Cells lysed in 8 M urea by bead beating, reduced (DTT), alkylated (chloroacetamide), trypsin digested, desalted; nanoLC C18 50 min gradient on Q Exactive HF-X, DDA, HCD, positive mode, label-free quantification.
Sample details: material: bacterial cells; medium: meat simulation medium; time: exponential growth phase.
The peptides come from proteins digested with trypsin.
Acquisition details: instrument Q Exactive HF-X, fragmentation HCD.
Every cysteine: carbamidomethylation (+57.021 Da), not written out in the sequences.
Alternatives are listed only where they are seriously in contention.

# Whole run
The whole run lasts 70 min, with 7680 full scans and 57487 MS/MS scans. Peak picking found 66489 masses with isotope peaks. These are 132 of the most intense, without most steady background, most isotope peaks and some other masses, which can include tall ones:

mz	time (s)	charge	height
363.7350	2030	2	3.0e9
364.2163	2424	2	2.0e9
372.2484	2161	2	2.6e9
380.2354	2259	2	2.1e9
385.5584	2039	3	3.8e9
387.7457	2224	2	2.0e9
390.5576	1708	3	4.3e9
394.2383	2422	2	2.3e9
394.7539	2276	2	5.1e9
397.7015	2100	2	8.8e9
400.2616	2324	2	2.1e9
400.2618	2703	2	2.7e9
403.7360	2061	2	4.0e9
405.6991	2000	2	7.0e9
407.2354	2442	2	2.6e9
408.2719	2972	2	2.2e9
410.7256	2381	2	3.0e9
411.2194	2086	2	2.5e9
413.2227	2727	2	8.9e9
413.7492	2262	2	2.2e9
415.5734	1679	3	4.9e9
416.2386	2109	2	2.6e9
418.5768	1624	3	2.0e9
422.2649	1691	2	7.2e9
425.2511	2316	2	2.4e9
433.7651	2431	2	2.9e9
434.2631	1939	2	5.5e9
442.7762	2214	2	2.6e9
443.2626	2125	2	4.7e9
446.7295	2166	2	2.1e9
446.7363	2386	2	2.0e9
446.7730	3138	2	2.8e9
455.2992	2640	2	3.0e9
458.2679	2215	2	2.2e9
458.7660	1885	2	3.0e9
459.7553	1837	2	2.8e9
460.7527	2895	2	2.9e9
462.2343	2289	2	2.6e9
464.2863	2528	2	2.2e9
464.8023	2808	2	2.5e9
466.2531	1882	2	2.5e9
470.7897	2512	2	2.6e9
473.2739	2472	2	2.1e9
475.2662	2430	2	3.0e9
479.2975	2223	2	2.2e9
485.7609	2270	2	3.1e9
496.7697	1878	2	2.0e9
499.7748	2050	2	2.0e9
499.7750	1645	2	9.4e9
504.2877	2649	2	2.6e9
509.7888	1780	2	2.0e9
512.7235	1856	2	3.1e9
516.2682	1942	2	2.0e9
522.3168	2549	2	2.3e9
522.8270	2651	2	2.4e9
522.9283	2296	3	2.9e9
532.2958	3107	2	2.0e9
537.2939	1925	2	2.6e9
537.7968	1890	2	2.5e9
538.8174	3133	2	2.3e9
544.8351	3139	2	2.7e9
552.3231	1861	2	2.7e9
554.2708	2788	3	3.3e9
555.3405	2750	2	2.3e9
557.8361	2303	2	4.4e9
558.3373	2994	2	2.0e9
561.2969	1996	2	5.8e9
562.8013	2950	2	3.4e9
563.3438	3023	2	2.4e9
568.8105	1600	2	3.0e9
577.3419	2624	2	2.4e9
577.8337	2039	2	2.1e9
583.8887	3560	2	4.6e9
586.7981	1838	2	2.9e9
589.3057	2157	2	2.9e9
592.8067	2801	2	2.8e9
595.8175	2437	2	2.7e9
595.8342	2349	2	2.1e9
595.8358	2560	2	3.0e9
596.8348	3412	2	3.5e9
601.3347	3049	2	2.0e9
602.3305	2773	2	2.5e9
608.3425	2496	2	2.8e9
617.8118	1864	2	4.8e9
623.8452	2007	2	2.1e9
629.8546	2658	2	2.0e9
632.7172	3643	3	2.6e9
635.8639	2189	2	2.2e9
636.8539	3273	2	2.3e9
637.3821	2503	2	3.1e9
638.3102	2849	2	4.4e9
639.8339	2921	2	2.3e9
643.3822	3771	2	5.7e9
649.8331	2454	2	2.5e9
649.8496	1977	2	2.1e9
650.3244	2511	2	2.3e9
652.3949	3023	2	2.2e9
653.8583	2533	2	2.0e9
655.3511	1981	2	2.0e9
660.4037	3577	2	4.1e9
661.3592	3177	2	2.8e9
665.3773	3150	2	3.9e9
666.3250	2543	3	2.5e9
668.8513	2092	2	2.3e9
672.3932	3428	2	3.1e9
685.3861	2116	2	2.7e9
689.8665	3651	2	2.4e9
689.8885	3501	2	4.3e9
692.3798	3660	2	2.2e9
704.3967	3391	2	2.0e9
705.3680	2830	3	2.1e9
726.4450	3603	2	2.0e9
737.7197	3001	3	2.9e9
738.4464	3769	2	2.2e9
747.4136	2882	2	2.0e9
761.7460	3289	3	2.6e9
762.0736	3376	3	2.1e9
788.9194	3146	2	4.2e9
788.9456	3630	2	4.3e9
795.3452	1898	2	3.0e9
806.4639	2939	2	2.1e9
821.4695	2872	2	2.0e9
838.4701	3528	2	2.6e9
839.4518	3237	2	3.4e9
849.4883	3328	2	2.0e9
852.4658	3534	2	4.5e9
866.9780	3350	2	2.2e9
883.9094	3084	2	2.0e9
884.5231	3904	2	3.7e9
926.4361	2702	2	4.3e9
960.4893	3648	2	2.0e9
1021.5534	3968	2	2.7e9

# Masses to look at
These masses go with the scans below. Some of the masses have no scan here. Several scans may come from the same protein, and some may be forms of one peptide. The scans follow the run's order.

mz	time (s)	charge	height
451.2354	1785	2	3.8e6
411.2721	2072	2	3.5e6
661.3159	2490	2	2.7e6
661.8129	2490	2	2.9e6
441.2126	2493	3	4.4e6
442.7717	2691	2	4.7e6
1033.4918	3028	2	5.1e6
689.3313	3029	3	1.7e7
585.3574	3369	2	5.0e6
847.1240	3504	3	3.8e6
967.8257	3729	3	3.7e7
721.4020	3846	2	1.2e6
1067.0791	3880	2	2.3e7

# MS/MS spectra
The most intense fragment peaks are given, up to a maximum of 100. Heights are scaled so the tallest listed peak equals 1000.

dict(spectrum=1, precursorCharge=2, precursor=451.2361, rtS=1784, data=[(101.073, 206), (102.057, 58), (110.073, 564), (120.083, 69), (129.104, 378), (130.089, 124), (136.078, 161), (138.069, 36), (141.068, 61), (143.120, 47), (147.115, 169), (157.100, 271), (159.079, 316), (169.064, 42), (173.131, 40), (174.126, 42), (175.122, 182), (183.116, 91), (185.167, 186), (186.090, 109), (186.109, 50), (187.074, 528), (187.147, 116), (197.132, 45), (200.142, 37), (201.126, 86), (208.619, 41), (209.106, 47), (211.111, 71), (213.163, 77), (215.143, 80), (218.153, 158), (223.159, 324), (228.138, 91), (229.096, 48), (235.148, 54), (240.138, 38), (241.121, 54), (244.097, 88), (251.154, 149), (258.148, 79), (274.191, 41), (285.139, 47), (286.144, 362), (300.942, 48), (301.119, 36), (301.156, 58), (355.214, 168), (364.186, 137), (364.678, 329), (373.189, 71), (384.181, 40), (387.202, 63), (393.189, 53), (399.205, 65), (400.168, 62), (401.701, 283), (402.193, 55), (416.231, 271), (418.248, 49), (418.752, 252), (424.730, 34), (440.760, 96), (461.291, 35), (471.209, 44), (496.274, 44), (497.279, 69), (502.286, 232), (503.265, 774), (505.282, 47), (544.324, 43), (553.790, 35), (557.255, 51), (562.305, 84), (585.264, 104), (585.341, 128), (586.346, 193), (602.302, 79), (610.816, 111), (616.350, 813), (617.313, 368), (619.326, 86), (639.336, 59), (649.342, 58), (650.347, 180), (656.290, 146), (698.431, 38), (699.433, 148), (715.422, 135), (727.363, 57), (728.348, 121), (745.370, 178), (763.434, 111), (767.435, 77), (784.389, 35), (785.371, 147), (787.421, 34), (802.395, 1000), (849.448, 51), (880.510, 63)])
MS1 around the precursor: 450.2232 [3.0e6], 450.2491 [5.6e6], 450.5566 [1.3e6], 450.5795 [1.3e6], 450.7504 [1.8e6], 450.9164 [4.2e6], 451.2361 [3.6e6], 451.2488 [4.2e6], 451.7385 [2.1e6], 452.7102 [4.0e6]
Putative peptide: VGQDFHAK - 99%
Source protein: Potassium-dependent GTPase involved in ribosome 30S assembly (yqeH, A0A1D2KYZ3)
Fragment matches:
mz,ion
101.073,imm(Q)
110.073,imm(H)
120.083,imm(F)
129.104,a2
130.089,y1-NH3
147.115,y1
157.100,b2
200.142,y2-H2O
201.126,y2-NH3
218.153,y2
301.119,int GQD
355.214,y3
364.186,y6-H2O(2+)
364.678,y6-NH3(2+)
373.189,y6(2+)
393.189,y7-NH3(2+)
400.168,int DFH
401.701,y7(2+)
471.209,int DFHA
502.286,y4
617.313,y5
727.363,y6-H2O
728.348,y6-NH3
745.370,y6
784.389,y7-H2O
785.371,y7-NH3
802.395,y7

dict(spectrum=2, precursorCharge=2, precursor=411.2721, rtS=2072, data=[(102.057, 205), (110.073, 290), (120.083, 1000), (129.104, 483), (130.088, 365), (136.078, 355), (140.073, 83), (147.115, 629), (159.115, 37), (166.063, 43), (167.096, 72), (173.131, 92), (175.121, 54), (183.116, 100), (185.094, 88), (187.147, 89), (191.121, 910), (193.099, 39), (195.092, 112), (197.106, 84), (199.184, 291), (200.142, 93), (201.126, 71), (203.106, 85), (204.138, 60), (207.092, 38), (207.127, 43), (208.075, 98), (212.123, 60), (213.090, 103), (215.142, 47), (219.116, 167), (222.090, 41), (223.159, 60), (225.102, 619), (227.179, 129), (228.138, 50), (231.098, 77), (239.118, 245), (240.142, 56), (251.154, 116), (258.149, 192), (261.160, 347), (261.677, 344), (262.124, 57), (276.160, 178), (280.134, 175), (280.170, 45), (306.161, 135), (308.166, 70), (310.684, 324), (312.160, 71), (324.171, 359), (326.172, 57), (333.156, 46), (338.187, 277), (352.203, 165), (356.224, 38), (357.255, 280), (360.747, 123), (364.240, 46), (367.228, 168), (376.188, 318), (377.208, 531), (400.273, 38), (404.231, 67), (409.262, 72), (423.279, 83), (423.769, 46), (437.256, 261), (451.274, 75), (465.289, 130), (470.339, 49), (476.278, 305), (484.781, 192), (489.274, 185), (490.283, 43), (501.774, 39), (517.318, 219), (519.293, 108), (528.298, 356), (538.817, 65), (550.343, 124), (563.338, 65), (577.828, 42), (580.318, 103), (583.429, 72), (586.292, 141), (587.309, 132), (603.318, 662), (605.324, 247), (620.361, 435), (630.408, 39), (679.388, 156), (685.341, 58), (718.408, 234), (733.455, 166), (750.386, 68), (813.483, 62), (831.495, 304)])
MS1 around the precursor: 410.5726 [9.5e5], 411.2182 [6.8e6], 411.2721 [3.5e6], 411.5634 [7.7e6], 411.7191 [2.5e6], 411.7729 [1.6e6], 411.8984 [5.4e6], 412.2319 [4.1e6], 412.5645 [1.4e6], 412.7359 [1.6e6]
Putative peptide: THIIPLK - 90%
Source protein: Amino acid permease (CNY62_11345, A0A1D2LCL5)
Fragment matches:
mz,ion
110.073,imm(H)
129.104,y1-H2O
130.088,y1-NH3
147.115,y1
239.118,b2
352.203,b3
357.255,y3
360.747,y6(2+)
465.289,b4
470.339,y4
583.429,y5

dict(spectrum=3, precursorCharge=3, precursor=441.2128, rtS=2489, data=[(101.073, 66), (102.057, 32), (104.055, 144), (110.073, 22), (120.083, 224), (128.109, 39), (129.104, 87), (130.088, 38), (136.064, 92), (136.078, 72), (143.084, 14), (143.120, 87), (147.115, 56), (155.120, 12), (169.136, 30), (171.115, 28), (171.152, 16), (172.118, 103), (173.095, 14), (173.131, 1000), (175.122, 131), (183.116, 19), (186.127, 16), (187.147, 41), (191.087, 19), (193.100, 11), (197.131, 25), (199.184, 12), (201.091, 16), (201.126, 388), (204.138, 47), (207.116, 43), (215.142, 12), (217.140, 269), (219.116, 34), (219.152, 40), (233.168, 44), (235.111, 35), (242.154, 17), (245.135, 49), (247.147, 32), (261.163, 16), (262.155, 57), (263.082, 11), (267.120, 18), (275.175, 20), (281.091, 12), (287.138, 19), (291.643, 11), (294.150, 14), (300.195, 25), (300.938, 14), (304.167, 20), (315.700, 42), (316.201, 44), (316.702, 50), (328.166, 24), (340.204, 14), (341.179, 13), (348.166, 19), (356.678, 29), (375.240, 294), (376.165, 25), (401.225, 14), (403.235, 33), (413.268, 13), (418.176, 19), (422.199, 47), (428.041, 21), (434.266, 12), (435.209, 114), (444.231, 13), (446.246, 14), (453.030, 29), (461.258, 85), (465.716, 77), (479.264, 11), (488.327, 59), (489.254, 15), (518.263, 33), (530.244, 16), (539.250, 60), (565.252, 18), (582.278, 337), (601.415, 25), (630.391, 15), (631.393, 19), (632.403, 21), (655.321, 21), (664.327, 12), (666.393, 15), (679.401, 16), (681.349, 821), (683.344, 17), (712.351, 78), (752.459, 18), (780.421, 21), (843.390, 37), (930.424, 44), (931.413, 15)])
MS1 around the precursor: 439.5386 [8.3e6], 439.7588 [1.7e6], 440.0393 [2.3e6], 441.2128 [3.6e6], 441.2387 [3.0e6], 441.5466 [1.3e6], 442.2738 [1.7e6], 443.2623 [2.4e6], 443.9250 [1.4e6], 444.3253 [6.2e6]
Putative peptide: MLFSMGHDGAAGK - 99%
Source protein: Amino acid permease (CNY62_11345, A0A1D2LCL5)
Fragment matches:
mz,ion
104.055,imm(M)
110.073,imm(H)
120.083,imm(F)
129.104,y1-H2O
130.088,y1-NH3
147.115,y1
186.127,y2-H2O
204.138,y2
217.140,a2
245.135,b2
275.175,y3
328.166,y7(2+)
348.166,y8-NH3(2+)
356.678,y8(2+)
403.235,y5
422.199,y9(2+)
435.209,p-H2O(3+)
465.716,y10(2+)
518.263,y6
530.244,y11-H2O(2+)
539.250,y11(2+)
655.321,y7
712.351,y8
843.390,y9
930.424,y10
Looks chimeric with: TVVFMER (2+), giving y1 175.122, b2 201.126, b3 300.195, y2 304.167, y4 582.278, y5 681.349, y6 780.421

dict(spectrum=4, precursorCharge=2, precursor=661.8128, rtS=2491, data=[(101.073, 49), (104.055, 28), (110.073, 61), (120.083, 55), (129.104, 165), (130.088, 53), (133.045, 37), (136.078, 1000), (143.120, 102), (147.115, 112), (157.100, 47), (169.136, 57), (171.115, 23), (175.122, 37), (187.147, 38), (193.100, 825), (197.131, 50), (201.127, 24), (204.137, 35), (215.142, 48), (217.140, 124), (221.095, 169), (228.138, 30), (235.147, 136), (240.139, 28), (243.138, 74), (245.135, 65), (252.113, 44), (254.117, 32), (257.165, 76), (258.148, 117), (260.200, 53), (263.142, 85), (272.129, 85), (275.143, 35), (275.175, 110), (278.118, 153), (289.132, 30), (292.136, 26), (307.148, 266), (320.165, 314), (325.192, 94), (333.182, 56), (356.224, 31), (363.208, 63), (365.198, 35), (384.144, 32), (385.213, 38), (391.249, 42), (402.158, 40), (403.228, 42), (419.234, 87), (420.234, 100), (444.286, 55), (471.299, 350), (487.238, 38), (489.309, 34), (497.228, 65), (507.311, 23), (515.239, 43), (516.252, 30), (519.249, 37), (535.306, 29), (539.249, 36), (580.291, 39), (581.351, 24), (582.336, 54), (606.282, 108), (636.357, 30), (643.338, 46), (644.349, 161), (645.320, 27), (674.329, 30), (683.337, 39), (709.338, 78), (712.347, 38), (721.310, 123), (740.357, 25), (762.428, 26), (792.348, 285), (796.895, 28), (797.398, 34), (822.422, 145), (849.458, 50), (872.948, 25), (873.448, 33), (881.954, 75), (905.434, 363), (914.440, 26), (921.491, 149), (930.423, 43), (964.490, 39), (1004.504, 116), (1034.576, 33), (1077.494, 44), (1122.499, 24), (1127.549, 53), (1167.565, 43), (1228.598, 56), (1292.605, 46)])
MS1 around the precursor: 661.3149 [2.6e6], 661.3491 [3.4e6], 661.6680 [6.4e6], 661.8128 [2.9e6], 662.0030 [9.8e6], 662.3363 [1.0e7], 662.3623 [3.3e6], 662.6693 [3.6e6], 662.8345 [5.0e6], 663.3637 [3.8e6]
Putative peptide: MLFSMGHDGAAGK via the M+1 peak - 85%
Source protein: Amino acid permease (CNY62_11345, A0A1D2LCL5)
Fragment matches:
mz,ion
104.055,imm(M)
110.073,imm(H)
120.083,imm(F)
129.104,y1-H2O
130.088,y1-NH3
147.115,y1
204.137,y2
217.140,a2
245.135,b2
257.165,y3-H2O
258.148,y3-NH3
275.175,y3
539.249,y11(2+)
712.347,y8
930.423,y10
1077.494,y11

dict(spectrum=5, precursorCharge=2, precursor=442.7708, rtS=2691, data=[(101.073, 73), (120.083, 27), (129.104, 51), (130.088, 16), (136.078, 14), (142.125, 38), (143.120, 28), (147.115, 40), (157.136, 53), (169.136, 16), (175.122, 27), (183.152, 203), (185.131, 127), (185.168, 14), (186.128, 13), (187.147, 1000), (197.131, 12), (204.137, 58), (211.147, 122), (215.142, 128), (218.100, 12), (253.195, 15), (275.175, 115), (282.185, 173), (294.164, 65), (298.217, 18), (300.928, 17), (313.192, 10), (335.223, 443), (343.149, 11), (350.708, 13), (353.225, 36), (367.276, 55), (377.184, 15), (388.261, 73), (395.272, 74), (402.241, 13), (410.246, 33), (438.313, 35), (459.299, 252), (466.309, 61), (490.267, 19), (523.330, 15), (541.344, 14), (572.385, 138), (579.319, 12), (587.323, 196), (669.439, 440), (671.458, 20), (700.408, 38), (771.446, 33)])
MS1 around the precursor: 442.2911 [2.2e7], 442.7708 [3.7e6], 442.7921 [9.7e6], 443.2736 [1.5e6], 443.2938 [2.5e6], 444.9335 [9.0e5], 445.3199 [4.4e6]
Putative peptide: IALPLSDR - 90%
Source protein: DNA-binding response regulator (lytT, A0A1D2LYM7)
Fragment matches:
mz,ion
157.136,a2
175.122,y1
185.131,b2
294.164,y5(2+)
298.217,b3
350.708,y6(2+)
367.276,a4
377.184,y3
395.272,b4
490.267,y4
587.323,y5
700.408,y6
771.446,y7
Looks chimeric with: TIPLAIAGK (2+), giving y1 147.115, y2 204.137, b2 215.142, y3 275.175, y4 388.261, y5 459.299, y6 572.385, y7 669.439

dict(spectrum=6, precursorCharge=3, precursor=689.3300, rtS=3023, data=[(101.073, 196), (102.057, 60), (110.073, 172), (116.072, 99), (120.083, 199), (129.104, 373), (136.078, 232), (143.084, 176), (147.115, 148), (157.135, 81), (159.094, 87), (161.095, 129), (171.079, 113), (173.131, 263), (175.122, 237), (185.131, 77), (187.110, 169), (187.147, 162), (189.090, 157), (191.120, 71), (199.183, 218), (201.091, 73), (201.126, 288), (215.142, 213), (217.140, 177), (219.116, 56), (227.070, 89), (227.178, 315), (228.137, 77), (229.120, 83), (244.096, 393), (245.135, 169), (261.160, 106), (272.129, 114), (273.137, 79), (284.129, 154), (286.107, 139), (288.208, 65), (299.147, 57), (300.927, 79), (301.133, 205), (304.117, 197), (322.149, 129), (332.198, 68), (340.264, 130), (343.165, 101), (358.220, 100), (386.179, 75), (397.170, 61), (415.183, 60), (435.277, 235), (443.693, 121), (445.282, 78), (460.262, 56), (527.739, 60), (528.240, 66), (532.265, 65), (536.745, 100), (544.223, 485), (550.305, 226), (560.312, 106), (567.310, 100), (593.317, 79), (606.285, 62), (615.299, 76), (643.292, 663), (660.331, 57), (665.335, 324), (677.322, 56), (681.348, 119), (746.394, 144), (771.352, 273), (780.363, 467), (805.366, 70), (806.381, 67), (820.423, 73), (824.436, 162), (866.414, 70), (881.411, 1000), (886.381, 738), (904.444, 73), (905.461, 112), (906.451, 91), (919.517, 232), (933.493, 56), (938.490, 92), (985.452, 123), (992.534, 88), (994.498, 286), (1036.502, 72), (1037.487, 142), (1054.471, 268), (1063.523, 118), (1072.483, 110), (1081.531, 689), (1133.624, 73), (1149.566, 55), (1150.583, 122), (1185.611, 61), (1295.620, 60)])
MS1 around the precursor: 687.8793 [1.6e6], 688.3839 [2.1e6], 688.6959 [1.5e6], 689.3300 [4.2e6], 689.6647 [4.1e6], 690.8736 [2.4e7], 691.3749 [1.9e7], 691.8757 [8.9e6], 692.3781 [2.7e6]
Putative peptide: HYNEVQDVSLTDDDFLR - 99%
Source protein: Potassium-dependent GTPase involved in ribosome 30S assembly (yqeH, A0A1D2KYZ3)
Fragment matches:
mz,ion
101.073,imm(Q)
102.057,imm(E)
110.073,imm(H)
120.083,imm(F)
136.078,imm(Y)
173.131,int SL-CO
175.122,y1
187.110,int VS
187.147,int LT-CO
201.126,int SL
215.142,int LT
228.137,int VQ
229.120,int EV
244.096,int NE
273.137,a2
288.208,y2
301.133,b2
322.149,b5(2+)
343.165,int NEV
386.179,b6(2+)
397.170,b3-H2O
415.183,b3
435.277,y3
443.693,b7(2+)
527.739,b9-H2O(2+)
528.240,b9-H2O(2+) 13C
532.265,y9-H2O(2+)
536.745,b9(2+)
544.223,b4
550.305,y4
615.299,a5
643.292,b5
665.335,y5
771.352,b6
780.363,y6
881.411,y7
886.381,b7
985.452,b8
994.498,y8
1054.471,b9-H2O
1063.523,y9-H2O
1072.483,b9
1081.531,y9
1295.620,y11
Looks chimeric with: ILLMVQAGDATDK (2+), giving y1 147.115, b2 227.178, b3 340.264, y6 606.285, y7 677.322, y9 904.444

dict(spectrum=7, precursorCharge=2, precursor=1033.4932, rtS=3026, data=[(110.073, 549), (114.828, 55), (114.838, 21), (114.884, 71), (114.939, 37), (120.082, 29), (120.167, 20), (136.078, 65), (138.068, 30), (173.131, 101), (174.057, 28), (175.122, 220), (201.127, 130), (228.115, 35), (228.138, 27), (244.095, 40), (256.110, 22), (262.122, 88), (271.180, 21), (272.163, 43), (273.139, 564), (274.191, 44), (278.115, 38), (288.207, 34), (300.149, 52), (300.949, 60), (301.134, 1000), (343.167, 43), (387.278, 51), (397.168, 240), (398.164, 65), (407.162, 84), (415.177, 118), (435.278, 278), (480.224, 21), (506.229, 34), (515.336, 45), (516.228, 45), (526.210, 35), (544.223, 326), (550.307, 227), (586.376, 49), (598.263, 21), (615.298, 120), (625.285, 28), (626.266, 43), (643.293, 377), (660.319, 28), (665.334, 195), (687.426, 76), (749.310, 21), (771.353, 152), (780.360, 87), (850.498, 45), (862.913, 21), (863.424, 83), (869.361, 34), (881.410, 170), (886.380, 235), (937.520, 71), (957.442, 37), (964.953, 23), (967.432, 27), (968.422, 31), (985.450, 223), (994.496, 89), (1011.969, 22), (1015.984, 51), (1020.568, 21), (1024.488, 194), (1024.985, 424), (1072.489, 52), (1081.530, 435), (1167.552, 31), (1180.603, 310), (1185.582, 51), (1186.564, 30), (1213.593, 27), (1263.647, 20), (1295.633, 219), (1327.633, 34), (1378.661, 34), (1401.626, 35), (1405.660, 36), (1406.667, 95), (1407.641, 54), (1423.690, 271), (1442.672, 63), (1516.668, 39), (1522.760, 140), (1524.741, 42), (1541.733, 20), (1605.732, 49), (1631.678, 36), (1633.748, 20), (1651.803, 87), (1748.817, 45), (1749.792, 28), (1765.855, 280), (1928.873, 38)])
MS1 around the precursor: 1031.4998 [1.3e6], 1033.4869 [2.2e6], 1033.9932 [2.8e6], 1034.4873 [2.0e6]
The same neutral mass as scan 6, in a different charge state and at about the same time. Shared peaks include scan 6's y3, y4, y5, y6, y7, y8, y9 and y11.
Putative peptide: HYNEVQDVSLTDDDFLR - 99%
Source protein: Potassium-dependent GTPase involved in ribosome 30S assembly (yqeH, A0A1D2KYZ3)
Fragment matches:
mz,ion
110.073,imm(H)
120.082,imm(F)
136.078,imm(Y)
173.131,int SL-CO
175.122,y1
201.127,int SL
228.138,int VQ
244.095,int NE
271.180,y2-NH3
273.139,a2
278.115,int YN
288.207,y2
301.134,b2
343.167,int NEV
397.168,b3-H2O
407.162,int YNE
415.177,b3
435.278,y3
506.229,int YNEV
516.228,a4
526.210,b4-H2O
544.223,b4
550.307,y4
615.298,a5
625.285,b5-H2O
626.266,b5-NH3
643.293,b5
665.334,y5
771.353,b6
780.360,y6
869.361,b7-NH3
881.410,y7
886.380,b7
964.953,y16(2+)
967.432,b8-H2O
968.422,b8-NH3
985.450,b8
994.496,y8
1024.488,p-H2O(2+)
1024.985,p-NH3(2+)
1072.489,b9
1081.530,y9
1167.552,b10-H2O
1180.603,y10
1185.582,b10
1295.633,y11
1406.667,y12-NH3
1423.690,y12
1516.668,b13
1522.760,y13
1651.803,y14
1748.817,y15-NH3
1765.855,y15

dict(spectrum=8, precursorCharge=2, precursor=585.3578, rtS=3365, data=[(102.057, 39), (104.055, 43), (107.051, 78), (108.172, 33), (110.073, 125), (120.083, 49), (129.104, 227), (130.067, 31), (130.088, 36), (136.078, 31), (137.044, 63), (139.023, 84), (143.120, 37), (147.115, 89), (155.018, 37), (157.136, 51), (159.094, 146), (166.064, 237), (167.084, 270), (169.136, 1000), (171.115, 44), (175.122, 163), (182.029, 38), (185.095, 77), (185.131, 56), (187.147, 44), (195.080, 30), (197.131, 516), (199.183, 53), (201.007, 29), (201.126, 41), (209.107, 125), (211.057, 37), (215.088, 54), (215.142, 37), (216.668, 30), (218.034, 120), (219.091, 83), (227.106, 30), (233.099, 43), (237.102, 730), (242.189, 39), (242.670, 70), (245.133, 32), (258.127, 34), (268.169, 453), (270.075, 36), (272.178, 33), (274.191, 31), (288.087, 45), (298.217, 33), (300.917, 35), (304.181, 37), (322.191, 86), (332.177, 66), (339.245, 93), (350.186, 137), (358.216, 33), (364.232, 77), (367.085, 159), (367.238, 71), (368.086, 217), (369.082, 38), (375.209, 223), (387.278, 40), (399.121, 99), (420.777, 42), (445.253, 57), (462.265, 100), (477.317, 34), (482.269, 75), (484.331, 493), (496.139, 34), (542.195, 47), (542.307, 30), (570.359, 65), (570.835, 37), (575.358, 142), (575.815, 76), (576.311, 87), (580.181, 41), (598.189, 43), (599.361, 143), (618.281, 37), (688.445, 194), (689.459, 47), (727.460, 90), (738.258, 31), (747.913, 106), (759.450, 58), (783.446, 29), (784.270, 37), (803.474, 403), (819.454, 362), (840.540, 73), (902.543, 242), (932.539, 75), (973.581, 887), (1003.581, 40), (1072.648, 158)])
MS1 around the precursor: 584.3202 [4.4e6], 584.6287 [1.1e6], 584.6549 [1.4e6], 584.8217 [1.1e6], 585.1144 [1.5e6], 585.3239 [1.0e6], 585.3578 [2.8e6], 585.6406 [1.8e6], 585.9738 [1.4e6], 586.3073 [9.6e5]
Putative peptide: PVAVDLISSLR - 99%
Source protein: Potassium-dependent GTPase involved in ribosome 30S assembly (yqeH, A0A1D2KYZ3)
Fragment matches:
mz,ion
169.136,a2
175.122,y1
197.131,b2
268.169,b3
339.245,a4
358.216,y3-NH3
367.238,b4
482.269,b5
575.358,y5
688.445,y6
803.474,y7
902.543,y8
973.581,y9
1072.648,y10

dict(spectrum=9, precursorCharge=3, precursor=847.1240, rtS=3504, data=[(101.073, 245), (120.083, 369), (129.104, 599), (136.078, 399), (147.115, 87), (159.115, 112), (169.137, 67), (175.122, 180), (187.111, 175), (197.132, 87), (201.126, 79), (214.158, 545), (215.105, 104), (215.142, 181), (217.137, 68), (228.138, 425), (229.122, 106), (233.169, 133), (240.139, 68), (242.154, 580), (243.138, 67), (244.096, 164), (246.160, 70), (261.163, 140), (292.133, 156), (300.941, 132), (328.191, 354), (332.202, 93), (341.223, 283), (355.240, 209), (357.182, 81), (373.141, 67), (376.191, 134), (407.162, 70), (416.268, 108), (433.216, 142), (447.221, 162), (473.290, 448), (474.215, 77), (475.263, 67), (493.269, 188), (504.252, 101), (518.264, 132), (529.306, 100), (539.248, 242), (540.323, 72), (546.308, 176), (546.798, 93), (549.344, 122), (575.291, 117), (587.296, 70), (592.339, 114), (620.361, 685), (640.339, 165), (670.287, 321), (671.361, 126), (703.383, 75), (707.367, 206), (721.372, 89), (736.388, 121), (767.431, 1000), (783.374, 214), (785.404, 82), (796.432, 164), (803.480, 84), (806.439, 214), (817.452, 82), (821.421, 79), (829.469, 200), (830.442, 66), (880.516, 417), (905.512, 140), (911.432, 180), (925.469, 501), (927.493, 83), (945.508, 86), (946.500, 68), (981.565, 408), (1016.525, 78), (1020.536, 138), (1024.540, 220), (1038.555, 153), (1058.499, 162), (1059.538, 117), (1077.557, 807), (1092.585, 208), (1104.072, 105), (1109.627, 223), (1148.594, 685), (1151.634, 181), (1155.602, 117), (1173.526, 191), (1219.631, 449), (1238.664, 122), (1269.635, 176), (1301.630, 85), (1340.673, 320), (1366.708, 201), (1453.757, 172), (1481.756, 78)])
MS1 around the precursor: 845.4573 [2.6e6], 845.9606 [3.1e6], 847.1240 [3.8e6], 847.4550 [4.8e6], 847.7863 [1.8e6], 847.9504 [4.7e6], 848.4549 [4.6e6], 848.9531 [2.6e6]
Putative peptide: EIKPVSYQLNEEQTLFFGGLAR - 99%
Source protein: Potassium-dependent GTPase involved in ribosome 30S assembly (yqeH, A0A1D2KYZ3)
Fragment matches:
mz,ion
101.073,imm(Q)
120.083,imm(F)
136.078,imm(Y)
175.122,y1
215.142,a2
228.138,int GGL
242.154,int GLA
243.138,b2
246.160,y2
357.182,int LNE
373.141,int NEE
416.268,y4
473.290,y5
546.308,y10-H2O(2+)
546.798,y10-NH3(2+)
549.344,b5-H2O
575.291,int PVSYQ
620.361,y6
767.431,y7
817.452,b7
821.421,b14-H2O(2+)
880.516,y8
981.565,y9
1109.627,y10
1238.664,y11
1481.756,y13
Looks chimeric with: VDIFAAGDVVDVTGTSK (2+), giving y1 147.115, b2 215.105, b3 328.191, b4 475.263, y5 493.269, y6 592.339, y7 707.367, y8 806.439, y9 905.512, y10 1020.536, y11 1077.557, y12 1148.594, y13 1219.631, y14 1366.708

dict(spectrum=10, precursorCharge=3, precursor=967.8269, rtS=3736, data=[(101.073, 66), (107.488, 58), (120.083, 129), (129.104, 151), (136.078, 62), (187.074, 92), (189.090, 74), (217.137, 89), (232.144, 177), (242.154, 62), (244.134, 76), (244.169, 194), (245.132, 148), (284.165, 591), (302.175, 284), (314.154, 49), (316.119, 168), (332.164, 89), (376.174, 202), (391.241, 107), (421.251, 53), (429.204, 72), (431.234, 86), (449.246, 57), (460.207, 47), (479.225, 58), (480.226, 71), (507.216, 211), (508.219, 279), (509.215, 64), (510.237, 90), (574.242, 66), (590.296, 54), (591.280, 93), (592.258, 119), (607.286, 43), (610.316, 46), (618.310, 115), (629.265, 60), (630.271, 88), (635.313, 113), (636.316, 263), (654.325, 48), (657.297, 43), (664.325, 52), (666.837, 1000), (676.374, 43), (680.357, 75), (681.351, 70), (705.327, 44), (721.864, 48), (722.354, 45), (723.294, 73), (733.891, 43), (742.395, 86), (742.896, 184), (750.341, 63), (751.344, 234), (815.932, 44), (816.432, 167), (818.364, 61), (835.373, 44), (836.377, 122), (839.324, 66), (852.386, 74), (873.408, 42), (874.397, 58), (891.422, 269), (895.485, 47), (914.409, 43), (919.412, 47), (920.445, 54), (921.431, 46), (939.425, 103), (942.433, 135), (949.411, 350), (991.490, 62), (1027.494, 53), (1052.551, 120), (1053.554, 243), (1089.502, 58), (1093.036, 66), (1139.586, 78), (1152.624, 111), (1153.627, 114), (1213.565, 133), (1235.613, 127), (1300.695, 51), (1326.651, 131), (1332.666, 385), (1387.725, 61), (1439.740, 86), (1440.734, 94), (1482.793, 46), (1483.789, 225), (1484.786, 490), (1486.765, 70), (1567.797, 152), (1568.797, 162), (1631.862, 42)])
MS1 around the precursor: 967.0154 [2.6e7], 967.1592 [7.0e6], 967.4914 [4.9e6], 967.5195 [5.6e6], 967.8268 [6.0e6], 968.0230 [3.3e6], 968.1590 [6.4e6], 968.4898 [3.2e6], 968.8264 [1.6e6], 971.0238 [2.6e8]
Putative peptide: ADELYANHLGELLQPPFAEDVADFPK via the M+2 peak - 99%
Source protein: Potassium-dependent GTPase involved in ribosome 30S assembly (yqeH, A0A1D2KYZ3)
Fragment matches:
mz,ion
101.073,imm(Q)
120.083,imm(F)
129.104,y1-H2O
136.078,imm(Y)
187.074,b2
244.169,y2
316.119,b3
391.241,y3
429.204,b4
607.286,b11(2+)
618.310,y11(2+)
657.297,int PPFAED
666.837,y12(2+)
676.374,y6
721.864,y13-H2O(2+)
722.354,y13-NH3(2+)
914.409,b8
920.445,y8
991.490,y9
1027.494,b9
1053.554,y19-NH3(2+)
1213.565,b11
1235.613,y11
1326.651,b12
1332.666,y12
1439.740,b13
1440.734,b13 13C
1567.797,b14
1568.797,b14 13C

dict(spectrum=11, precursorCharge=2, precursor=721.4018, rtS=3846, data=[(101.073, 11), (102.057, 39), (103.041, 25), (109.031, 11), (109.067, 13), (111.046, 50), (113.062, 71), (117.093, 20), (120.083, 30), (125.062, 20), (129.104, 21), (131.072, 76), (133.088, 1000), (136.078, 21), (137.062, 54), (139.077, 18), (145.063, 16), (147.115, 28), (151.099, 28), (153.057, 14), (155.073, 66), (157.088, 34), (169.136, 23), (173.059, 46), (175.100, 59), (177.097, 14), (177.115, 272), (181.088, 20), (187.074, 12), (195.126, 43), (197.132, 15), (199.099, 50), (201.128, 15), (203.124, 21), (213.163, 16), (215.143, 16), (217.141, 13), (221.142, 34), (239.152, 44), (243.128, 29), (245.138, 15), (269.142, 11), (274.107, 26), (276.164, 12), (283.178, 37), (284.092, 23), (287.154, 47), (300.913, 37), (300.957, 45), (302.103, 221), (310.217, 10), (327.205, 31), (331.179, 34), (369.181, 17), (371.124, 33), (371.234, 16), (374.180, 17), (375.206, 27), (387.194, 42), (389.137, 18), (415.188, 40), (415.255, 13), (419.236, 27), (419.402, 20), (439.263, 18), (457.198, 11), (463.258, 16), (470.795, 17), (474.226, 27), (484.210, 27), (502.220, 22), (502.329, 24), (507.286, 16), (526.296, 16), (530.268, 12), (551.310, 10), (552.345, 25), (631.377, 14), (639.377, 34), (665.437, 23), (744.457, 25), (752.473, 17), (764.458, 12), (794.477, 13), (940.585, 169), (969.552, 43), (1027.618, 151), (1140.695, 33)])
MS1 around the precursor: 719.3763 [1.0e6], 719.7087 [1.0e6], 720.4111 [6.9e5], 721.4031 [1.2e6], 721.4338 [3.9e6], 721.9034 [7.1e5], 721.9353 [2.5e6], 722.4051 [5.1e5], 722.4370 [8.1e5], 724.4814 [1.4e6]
Putative peptide: DGEISPVLELIEK - 99%
Source protein: Potassium-dependent GTPase involved in ribosome 30S assembly (yqeH, A0A1D2KYZ3)
Fragment matches:
mz,ion
102.057,imm(E)
129.104,y1-H2O
145.063,a2
147.115,y1
173.059,b2
274.107,a3
276.164,y2
284.092,b3-H2O
302.103,b3
310.217,int PVL
371.234,y3-H2O
387.194,a4
415.188,b4
439.263,int PVLE
470.795,y8(2+)
474.226,a5
484.210,b5-H2O
502.220,b5
502.329,y4
552.345,int PVLEL
631.377,y5
665.437,int PVLELI
744.457,y6
940.585,y8
1027.618,y9
1140.695,y10

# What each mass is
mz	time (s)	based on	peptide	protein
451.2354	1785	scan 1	VGQDFHAK	yqeH
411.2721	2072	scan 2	THIIPLK	Amino acid permease (A0A1D2LCL5)
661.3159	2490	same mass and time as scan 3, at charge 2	MLFSMGHDGAAGK	Amino acid permease (A0A1D2LCL5)
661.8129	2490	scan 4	MLFSMGHDGAAGK via the M+1 peak	Amino acid permease (A0A1D2LCL5)
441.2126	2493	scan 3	MLFSMGHDGAAGK	Amino acid permease (A0A1D2LCL5)
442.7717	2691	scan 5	IALPLSDR	lytT
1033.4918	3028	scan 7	HYNEVQDVSLTDDDFLR	yqeH
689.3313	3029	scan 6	HYNEVQDVSLTDDDFLR	yqeH
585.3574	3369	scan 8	PVAVDLISSLR	yqeH
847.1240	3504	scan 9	EIKPVSYQLNEEQTLFFGGLAR	yqeH
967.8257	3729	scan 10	ADELYANHLGELLQPPFAEDVADFPK via the M+2 peak	yqeH
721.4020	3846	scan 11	DGEISPVLELIEK	yqeH
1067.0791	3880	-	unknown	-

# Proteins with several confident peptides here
- Scans 1, 6, 7, 8, 9, 10 and 11: 6 peptides of Potassium-dependent GTPase involved in ribosome 30S assembly (yqeH, A0A1D2KYZ3). These scans cover residues 46-62, 134-157, 244-265, 294-319 and 321-328 of its 366 residues.
- Scans 2, 3 and 4: 2 peptides of Amino acid permease (CNY62_11345, A0A1D2LCL5). These scans cover residues 313-325 and 461-467 of its 481 residues.